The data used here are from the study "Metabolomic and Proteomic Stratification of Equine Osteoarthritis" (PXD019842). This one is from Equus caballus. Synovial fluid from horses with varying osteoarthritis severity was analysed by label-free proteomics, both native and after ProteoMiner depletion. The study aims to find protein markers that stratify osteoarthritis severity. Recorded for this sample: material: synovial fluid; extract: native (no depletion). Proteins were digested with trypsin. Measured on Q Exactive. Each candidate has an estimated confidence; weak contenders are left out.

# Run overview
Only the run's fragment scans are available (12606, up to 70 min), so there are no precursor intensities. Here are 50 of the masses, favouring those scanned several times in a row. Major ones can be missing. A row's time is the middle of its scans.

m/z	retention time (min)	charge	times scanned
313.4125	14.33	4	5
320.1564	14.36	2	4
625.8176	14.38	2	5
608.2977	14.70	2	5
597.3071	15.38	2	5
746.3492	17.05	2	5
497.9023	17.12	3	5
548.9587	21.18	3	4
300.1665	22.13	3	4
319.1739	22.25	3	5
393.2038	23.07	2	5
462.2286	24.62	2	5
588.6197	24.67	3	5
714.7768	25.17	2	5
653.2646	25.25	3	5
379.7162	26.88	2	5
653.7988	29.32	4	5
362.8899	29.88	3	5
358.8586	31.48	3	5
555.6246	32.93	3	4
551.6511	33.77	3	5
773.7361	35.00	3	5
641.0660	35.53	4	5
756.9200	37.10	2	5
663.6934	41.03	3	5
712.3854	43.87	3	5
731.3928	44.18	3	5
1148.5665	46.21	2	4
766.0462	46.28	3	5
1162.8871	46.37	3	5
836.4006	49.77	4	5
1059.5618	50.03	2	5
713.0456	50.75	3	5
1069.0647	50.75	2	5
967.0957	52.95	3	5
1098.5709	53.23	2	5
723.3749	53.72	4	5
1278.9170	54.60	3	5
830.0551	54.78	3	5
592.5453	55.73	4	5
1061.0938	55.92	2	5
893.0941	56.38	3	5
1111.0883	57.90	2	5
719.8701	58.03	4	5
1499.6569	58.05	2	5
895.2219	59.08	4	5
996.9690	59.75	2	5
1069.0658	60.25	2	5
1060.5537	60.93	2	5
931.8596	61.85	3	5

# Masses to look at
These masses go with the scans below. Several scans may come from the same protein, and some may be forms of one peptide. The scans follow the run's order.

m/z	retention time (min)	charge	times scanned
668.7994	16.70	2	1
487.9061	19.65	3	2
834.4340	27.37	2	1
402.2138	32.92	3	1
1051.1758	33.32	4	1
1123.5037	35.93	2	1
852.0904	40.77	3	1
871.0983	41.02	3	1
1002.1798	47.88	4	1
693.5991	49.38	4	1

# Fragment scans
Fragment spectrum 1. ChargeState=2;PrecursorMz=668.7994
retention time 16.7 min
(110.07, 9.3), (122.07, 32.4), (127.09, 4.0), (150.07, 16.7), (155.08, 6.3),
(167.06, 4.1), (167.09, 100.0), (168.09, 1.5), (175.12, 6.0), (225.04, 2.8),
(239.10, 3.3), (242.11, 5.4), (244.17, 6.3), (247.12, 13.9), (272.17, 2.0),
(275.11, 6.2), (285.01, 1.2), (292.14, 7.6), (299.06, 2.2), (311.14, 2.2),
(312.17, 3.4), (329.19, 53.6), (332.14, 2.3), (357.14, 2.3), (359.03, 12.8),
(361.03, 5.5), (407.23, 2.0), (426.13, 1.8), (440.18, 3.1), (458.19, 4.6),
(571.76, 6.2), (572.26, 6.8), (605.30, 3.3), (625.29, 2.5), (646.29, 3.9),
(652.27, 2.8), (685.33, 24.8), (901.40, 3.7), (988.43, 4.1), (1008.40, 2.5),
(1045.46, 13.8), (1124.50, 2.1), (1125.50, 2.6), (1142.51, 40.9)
Suggested sequence: H[Carbamidomethyl]PGSSEPGSDGPR (50%) or [Carbamidomethyl]-HPGSSEPGSDGPR (40%)
The doubt is over which residue is modified.
From: Fibrinogen alpha chain (FGA, A0A3Q2HTG2)
What each peak is (top candidate):
167.09  a_1
329.19  y_3
1142.51  y_12
685.33  y_7
1045.46  y_11
110.07  Imm-H
292.14  b_2
572.26  y_12++ isotope
155.08  internal PG
571.76  y_12++
175.12  y_1
242.11  internal PGS
458.19  internal PGSSE
988.43  y_10
127.09  internal PG-CO
901.40  y_9
312.17  y_3-NH3
652.27  b_6
1125.50  y_12-H2O isotope
1008.40  b_10
357.14  internal PGSD
1124.50  y_12-H2O
272.17  y_2

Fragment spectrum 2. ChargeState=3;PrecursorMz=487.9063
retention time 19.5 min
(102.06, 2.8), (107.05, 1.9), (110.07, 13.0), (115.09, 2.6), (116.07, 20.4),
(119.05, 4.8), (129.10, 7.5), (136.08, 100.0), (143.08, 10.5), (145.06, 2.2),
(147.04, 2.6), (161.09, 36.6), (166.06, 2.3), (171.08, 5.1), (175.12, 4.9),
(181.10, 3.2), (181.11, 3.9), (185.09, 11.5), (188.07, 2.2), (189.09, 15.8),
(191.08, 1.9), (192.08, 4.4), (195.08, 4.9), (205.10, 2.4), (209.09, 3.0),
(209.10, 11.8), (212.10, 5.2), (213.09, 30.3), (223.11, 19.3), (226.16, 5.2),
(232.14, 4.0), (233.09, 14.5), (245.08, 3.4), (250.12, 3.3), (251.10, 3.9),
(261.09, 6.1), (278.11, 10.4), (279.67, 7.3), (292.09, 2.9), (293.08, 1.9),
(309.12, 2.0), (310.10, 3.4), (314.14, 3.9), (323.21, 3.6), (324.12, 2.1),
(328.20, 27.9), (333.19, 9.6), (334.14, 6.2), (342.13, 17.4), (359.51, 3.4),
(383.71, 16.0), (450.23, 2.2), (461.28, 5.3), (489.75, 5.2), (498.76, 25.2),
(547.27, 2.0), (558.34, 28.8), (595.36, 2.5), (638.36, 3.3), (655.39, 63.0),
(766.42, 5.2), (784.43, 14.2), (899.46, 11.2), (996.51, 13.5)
Suggested sequence: TSYNPDEPPKTGR (99%)
From: Fibrinogen gamma chain (FGG, F6W2Y1)
What each peak is:
136.08  Imm-Y
655.39  y_6
161.09  a_2
213.09  internal PD
558.34  y_5
328.20  y_6++
498.76  y_9++
223.11  internal SY-CO
342.13  internal PDE
383.71  y_7-H2O++
189.09  b_2
233.09  internal SY-H2O
784.43  y_7
996.51  y_9
185.09  internal PD-CO
899.46  y_8
278.11  internal YN
333.19  y_3
279.67  y_5++
334.14  b_3-H2O
461.28  y_4
766.42  y_7-H2O
226.16  internal PK
212.10  internal NP
489.75  y_9-H2O++
171.08  b_2-H2O
175.12  y_1
232.14  y_2
251.10  internal SY
323.21  internal PPK
245.08  internal DE
250.12  internal YN-CO
638.36  y_6-NH3
102.06  Imm-E
450.23  y_8++
324.12  internal PDE-H2O
547.27  y_10-NH3++

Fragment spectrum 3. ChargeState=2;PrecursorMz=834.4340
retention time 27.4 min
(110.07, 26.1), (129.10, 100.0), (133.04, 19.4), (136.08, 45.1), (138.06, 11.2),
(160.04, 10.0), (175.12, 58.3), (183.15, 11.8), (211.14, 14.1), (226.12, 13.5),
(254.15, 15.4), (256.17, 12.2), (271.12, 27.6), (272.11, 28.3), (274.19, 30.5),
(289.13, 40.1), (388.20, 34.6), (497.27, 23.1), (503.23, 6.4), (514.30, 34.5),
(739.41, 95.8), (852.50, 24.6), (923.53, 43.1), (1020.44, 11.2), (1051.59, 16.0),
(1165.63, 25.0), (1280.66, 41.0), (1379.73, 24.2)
Suggested sequence: C[Carbamidomethyl]KVN[Deamidated]NQALPQPIER (98%)
From: Immunoglobulin heavy constant mu (IGHM, A0A3Q2I9S7)
What each peak is:
739.41  y_6
175.12  y_1
923.53  y_8
1280.66  y_11
289.13  b_2
388.20  b_3
514.30  y_4
272.11  b_2-NH3
271.12  b_2-H2O
1165.63  y_10
852.50  y_7
1379.73  y_12
497.27  y_4-NH3
133.04  a_1
1051.59  y_9
211.14  internal LP
226.12  internal PQ
183.15  internal LP-CO
503.23  b_4

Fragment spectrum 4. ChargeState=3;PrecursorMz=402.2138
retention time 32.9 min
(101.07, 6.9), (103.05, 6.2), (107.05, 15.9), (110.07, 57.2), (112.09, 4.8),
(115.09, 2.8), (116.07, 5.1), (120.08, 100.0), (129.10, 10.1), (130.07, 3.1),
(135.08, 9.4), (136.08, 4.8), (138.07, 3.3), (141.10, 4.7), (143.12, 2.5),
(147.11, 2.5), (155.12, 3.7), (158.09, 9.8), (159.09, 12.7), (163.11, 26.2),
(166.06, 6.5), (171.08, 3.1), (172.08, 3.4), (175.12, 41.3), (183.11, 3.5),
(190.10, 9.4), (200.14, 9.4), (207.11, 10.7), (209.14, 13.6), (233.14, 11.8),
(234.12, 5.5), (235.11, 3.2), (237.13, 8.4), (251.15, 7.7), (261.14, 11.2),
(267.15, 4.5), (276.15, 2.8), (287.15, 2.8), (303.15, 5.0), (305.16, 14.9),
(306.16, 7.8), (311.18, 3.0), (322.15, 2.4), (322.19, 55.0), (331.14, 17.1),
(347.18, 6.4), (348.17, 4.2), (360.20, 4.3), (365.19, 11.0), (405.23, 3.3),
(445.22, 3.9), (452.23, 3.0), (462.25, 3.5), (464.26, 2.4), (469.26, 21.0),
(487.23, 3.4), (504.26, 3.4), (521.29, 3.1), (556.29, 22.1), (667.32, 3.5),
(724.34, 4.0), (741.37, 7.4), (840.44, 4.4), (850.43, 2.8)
Suggested sequence: NIHVGQSFFR (99%)
From: Inter-alpha-trypsin inhibitor heavy chain 4 (ITIH4, A0A3Q2H3F6)
What each peak is:
120.08  Imm-F
110.07  Imm-H
322.19  y_2
175.12  y_1
556.29  y_4
469.26  y_3
305.16  y_2-NH3
209.14  internal HV-CO
365.19  b_3
207.11  internal SF-CO
158.09  y_1-NH3
200.14  a_2
237.13  internal HV
251.15  internal IH
741.37  y_6
101.07  Imm-Q
347.18  b_3-H2O
112.09  Imm-R-NH3
840.44  y_7
348.17  b_3-NH3
724.34  y_6-NH3
667.32  y_5-NH3
504.26  b_5-NH3
235.11  internal SF
521.29  b_5
452.23  y_3-NH3
464.26  b_4

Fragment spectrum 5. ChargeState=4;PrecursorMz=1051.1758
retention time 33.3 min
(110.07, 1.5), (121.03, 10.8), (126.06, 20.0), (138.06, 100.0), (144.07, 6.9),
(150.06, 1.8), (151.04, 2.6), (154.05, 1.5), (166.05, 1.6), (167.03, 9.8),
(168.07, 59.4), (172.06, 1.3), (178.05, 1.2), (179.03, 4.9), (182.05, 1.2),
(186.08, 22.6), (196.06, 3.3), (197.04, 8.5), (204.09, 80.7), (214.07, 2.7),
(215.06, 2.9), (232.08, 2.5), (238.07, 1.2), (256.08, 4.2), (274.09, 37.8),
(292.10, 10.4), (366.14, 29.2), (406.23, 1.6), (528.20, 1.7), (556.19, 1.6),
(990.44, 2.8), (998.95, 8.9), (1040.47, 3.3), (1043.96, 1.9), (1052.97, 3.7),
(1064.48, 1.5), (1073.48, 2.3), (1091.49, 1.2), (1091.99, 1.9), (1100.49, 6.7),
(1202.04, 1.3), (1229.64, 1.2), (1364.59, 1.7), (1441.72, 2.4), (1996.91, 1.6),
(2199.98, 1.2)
Suggested sequence: no confident match

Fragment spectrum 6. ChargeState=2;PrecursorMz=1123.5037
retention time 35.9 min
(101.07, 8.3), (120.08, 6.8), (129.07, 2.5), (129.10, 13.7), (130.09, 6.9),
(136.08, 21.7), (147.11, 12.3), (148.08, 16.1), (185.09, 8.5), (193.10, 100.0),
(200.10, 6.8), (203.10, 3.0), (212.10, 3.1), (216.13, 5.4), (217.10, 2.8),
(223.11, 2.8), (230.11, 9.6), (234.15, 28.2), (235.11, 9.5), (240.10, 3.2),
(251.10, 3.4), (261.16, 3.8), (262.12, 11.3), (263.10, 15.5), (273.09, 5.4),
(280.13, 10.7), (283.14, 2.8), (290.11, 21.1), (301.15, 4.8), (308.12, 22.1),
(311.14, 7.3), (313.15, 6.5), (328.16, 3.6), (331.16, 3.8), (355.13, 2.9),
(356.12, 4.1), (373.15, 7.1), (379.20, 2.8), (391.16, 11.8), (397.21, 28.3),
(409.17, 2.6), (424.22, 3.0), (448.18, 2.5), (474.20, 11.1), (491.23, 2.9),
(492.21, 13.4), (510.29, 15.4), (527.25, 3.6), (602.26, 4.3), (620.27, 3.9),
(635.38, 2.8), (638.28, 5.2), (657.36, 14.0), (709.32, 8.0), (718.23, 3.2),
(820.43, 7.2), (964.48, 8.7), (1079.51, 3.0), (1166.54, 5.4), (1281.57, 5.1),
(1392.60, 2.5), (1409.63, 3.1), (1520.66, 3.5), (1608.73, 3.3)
Suggested sequence: [Carbamidomethyl]-YSTTQAQQDSDGSYFLYSK (65%)
From: Immunoglobulin heavy constant mu (IGHM, A0A3Q2I9S7), if the peptide is right
What each peak is:
193.10  a_1
397.21  y_3
234.15  y_2
308.12  b_2
136.08  Imm-Y
290.11  b_2-H2O
510.29  y_4
657.36  y_5
129.10  y_1-H2O
492.21  b_4-H2O
147.11  y_1
391.16  b_3-H2O
280.13  a_2
230.11  internal TQ
964.48  y_8
185.09  internal TT-H2O
101.07  Imm-Q
709.32  b_6
311.14  internal YF
820.43  y_6
130.09  y_1-NH3
200.10  internal QA
120.08  Imm-F
313.15  internal TTQ-H2O
1166.54  y_10
216.13  y_2-H2O
638.28  b_5
1281.57  y_11
301.15  internal TQA
620.27  b_5-H2O
261.16  internal FL
331.16  internal TTQ
328.16  internal QAQ
1520.66  y_13-NH3
251.10  internal SY
1608.73  y_14
212.10  internal TQ-H2O
1409.63  y_12
424.22  internal YFL
1079.51  y_9
203.10  internal TT
223.11  internal SY-CO
379.20  y_3-H2O
283.14  internal YF-CO
409.17  b_3
1392.60  y_12-NH3

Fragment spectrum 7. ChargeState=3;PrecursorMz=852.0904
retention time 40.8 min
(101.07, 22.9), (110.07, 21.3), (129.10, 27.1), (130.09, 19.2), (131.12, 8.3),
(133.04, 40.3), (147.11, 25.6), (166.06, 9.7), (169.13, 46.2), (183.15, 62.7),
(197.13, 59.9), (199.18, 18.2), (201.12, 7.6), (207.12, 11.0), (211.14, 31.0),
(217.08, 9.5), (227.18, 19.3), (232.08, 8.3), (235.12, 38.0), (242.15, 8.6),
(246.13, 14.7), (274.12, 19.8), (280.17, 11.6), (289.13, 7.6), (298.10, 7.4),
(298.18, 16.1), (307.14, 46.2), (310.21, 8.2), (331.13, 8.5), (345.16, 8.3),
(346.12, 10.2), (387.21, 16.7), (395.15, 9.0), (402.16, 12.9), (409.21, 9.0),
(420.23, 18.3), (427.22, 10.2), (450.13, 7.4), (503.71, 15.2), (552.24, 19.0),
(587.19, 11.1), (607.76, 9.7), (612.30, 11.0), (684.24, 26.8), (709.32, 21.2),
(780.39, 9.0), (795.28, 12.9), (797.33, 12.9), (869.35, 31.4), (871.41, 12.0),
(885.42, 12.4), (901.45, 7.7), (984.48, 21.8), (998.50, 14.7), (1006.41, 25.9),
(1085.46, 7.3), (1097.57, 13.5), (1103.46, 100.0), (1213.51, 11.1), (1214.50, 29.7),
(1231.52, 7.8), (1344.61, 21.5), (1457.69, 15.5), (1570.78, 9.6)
Suggested sequence: VPLSENAC[Carbamidomethyl]LLLIQPHC[Carbamidomethyl]SSDLC[Carbamidomethyl]K (99%)
From: Angiotensinogen (AGT, F6W4R2)
What each peak is:
1103.46  y_9
183.15  internal PL-CO
197.13  b_2
169.13  a_2
307.14  y_2
133.04  Imm-C(cam)
235.12  internal PH
869.35  y_7
211.14  internal PL
1214.50  y_10-NH3
129.10  y_1-H2O
684.24  internal PHC[Carbamidomethyl]SSD
1006.41  y_8
147.11  y_1
101.07  Imm-Q
984.48  b_9
1344.61  y_11
110.07  Imm-H
709.32  y_6
274.12  internal C[Carbamidomethyl]L
227.18  internal LL
130.09  y_1-NH3
552.24  y_9++
420.23  y_3
199.18  internal LL-CO
387.21  internal C[Carbamidomethyl]LL
298.18  internal PLS
1457.69  y_12
503.71  y_8++
246.13  internal C[Carbamidomethyl]L-CO
1097.57  b_10
402.16  internal SENA
280.17  internal PLS-H2O
1213.51  y_10-H2O
207.12  internal PH-CO
612.30  internal PLSENA
346.12  internal NAC[Carbamidomethyl]
427.22  internal PLSE
607.76  y_10-NH3++
1570.78  y_13
217.08  internal SE
395.15  internal PHC[Carbamidomethyl]
242.15  internal IQ
331.13  internal SEN
232.08  internal AC[Carbamidomethyl]
345.16  internal AC[Carbamidomethyl]L
310.21  b_3
1231.52  y_10
201.12  internal LS
289.13  y_2-H2O
298.10  internal HC[Carbamidomethyl]
450.13  internal C[Carbamidomethyl]SSD
1085.46  y_9-H2O

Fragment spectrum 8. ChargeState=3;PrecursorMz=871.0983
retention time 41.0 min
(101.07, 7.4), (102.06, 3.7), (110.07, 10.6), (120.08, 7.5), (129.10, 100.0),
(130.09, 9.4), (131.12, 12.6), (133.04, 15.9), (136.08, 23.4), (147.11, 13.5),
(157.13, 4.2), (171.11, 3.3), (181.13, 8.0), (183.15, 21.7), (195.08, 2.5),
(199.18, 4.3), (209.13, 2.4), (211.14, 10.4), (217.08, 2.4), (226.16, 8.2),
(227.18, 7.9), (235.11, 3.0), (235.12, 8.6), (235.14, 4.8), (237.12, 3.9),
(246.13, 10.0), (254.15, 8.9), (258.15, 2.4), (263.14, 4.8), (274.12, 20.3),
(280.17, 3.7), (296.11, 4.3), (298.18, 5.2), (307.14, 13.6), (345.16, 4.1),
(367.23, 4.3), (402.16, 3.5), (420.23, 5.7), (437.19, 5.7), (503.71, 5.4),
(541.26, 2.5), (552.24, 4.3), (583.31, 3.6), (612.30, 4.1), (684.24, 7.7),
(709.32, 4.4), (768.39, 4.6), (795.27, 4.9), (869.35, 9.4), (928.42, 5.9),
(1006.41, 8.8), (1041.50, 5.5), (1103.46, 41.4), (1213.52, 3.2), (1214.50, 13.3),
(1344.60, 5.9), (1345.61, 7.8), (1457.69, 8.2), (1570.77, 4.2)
Relative to scan 7, the neutral mass is about 57.02 Da heavier. Shared peaks include scan 7's y_7, y_8, y_8++, y_9, y_9++, y_11, y_12 and y_13. Shifted by that mass: scan 7's b_2 to 254.15, b_3 to 367.23, b_9 to 1041.50.
Suggested sequence: [Carbamidomethyl]-VPLSENAC[Carbamidomethyl]LLLIQPHC[Carbamidomethyl]SSDLC[Carbamidomethyl]K (75%)
From: Angiotensinogen (AGT, F6W4R2), if the peptide is right
What each peak is:
129.10  a_1
1103.46  y_9
183.15  internal PL-CO
274.12  internal C[Carbamidomethyl]L
133.04  Imm-C(cam)
307.14  y_2
147.11  y_1
1214.50  y_10-NH3
110.07  Imm-H
211.14  internal PL
246.13  internal C[Carbamidomethyl]L-CO
869.35  y_7
130.09  y_1-NH3
254.15  b_2
1006.41  y_8
235.12  internal PH
226.16  a_2
1457.69  y_12
227.18  internal LL
1345.61  y_11 isotope
684.24  internal PHC[Carbamidomethyl]SSD
101.07  Imm-Q
1344.60  y_11
928.42  b_8
420.23  y_3
1041.50  b_9
503.71  y_8++
298.18  internal PLS
768.39  b_7
709.32  y_6
552.24  y_9++
199.18  internal LL-CO
367.23  b_3
1570.77  y_13
612.30  internal PLSENA
345.16  internal AC[Carbamidomethyl]L
102.06  Imm-E
280.17  internal PLS-H2O
583.31  b_5
402.16  internal SENA
541.26  internal PLSEN
217.08  internal SE

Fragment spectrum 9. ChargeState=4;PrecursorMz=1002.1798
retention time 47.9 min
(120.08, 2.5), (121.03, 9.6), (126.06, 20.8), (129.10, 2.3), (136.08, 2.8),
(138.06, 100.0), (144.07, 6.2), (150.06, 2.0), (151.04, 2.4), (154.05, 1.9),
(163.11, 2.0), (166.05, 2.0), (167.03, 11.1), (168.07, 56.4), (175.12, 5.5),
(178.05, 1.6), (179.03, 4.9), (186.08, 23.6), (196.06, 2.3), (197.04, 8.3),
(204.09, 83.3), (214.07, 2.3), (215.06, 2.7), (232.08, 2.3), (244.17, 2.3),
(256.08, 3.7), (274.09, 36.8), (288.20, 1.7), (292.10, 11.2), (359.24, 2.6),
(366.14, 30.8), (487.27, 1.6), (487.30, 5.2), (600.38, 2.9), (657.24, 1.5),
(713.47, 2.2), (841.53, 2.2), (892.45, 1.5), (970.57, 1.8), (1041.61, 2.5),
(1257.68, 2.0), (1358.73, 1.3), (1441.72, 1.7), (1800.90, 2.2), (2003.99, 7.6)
Suggested sequence: AEN[Glycan:HexNAc4Hex5NeuAc2]QTSEAEQLIQAIR (90%)
From: Fibrinogen gamma chain (FGG, F6W2Y1)
What each peak is:
138.06  HexNAc fragment
204.09  HexNAc
168.07  HexNAc-2H2O
274.09  NeuAc-H2O
366.14  HexHexNAc
186.08  HexNAc-H2O
292.10  NeuAc
2003.99  Y1
144.07  HexNAc fragment
175.12  y_1
487.30  y_4
600.38  y_5
359.24  y_3
1041.61  y_9
713.47  y_6
841.53  y_7
1800.90  Y0
1257.68  y_11
970.57  y_8
288.20  y_2
657.24  HexHexNAcNeuAc
1358.73  y_12

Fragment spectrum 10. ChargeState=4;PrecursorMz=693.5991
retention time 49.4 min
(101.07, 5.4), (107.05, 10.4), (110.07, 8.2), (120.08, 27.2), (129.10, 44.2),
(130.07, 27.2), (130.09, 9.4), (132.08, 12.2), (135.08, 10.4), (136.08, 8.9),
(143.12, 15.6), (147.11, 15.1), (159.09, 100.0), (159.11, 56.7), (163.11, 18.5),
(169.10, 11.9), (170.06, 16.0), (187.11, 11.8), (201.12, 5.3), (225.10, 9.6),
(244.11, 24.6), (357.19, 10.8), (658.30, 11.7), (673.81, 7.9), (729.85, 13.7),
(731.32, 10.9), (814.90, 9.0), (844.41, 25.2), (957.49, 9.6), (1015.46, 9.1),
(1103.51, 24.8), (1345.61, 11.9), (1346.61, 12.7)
Suggested sequence: SVDGKEDLIWGLLNQAQEH[Carbamidomethyl]FGTEK (25%) or SVDGKEDLIWGLLNQAQEHFGTE[Carbamidomethyl]K (5%) or SVDGKEDLIWGLLNQAQE[Carbamidomethyl]HFGTEK (5%)
The doubt is over which residue is modified.
From: Serotransferrin (TF, P27425), if the peptide is right
What each peak is (top candidate):
159.09  Imm-W
159.11  a_2
129.10  y_1-H2O
120.08  Imm-F
844.41  b_8
1103.51  y_9
244.11  internal WG
147.11  y_1
729.85  y_12++
1346.61  y_11 isotope
169.10  b_2-H2O
1345.61  y_11
187.11  b_2
731.32  b_7
357.19  internal IWG
957.49  b_9
130.09  y_1-NH3
1015.46  y_8-NH3
814.90  y_14++
110.07  Imm-H
101.07  Imm-Q

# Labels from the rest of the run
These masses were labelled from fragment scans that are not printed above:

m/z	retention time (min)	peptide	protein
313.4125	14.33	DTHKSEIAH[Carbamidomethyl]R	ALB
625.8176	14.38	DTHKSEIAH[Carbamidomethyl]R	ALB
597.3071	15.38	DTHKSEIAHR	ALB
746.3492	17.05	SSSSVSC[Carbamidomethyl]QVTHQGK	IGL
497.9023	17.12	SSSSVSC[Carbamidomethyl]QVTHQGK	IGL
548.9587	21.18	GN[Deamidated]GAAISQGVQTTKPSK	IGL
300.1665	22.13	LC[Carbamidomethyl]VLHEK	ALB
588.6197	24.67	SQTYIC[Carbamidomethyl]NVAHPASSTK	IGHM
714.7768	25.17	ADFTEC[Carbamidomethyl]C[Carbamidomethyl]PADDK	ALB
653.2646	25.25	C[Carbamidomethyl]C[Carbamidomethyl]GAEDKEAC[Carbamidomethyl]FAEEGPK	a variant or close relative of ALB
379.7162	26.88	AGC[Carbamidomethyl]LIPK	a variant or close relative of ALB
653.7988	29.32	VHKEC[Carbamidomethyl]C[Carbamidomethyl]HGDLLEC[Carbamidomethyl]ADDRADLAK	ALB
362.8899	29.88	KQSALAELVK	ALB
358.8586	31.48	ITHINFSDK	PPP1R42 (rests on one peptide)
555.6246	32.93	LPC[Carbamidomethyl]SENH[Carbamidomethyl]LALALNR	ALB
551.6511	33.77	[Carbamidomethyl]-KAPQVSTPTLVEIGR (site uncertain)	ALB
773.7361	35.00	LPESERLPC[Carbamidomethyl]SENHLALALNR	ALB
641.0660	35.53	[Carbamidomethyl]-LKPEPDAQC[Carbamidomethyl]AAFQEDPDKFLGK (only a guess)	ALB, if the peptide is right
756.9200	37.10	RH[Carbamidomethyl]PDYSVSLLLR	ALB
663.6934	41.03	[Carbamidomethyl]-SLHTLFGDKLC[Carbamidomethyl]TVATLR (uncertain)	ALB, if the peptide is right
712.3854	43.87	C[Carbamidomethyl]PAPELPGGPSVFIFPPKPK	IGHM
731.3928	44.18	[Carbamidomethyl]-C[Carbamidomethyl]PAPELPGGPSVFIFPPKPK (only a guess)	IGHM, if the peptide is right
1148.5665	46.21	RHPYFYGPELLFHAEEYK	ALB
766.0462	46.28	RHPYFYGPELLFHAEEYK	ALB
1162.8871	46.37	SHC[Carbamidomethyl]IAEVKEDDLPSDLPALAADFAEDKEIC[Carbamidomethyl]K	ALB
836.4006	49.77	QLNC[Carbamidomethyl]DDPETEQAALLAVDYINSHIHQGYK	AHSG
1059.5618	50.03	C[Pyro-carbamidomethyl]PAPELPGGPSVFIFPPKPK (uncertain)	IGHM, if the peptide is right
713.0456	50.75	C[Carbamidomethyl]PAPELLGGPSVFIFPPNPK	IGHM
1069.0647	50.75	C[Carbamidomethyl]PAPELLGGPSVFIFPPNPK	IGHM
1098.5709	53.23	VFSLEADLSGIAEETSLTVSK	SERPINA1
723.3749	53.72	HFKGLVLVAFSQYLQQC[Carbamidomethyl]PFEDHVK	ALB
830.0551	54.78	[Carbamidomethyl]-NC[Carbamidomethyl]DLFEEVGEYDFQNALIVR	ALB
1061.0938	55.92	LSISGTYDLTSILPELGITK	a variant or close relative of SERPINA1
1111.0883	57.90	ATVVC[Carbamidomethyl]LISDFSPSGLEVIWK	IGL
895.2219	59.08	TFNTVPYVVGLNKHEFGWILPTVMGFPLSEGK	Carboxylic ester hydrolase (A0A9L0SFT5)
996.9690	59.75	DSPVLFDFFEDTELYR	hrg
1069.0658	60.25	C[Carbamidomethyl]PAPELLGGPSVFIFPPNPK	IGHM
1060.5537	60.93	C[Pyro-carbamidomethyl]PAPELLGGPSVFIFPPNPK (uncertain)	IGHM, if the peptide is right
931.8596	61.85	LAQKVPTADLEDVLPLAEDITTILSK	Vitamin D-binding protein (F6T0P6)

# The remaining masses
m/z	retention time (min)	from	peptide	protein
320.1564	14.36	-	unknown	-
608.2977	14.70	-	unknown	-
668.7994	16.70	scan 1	H[Carbamidomethyl]PGSSEPGSDGPR (site uncertain)	FGA
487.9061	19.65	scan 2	TSYNPDEPPKTGR	FGG
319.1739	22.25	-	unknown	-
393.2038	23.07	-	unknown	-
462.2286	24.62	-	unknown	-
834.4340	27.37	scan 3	C[Carbamidomethyl]KVN[Deamidated]NQALPQPIER	IGHM
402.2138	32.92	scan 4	NIHVGQSFFR	ITIH4
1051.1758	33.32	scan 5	unknown	-
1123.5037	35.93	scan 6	[Carbamidomethyl]-YSTTQAQQDSDGSYFLYSK (uncertain)	IGHM, if the peptide is right
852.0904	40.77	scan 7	VPLSENAC[Carbamidomethyl]LLLIQPHC[Carbamidomethyl]SSDLC[Carbamidomethyl]K	AGT
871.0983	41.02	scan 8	[Carbamidomethyl]-VPLSENAC[Carbamidomethyl]LLLIQPHC[Carbamidomethyl]SSDLC[Carbamidomethyl]K (uncertain)	AGT, if the peptide is right
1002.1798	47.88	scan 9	AEN[Glycan:HexNAc4Hex5NeuAc2]QTSEAEQLIQAIR	FGG
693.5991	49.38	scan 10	SVDGKEDLIWGLLNQAQEH[Carbamidomethyl]FGTEK (only a guess)	TF, if the peptide is right
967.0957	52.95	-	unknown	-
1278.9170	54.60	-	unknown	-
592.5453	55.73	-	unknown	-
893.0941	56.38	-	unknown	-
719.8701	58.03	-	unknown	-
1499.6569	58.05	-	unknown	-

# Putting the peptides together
- Scans 2 and 9: 2 peptides of Fibrinogen gamma chain (FGG, F6W2Y1). These scans cover residues 76-104 of its 444 residues.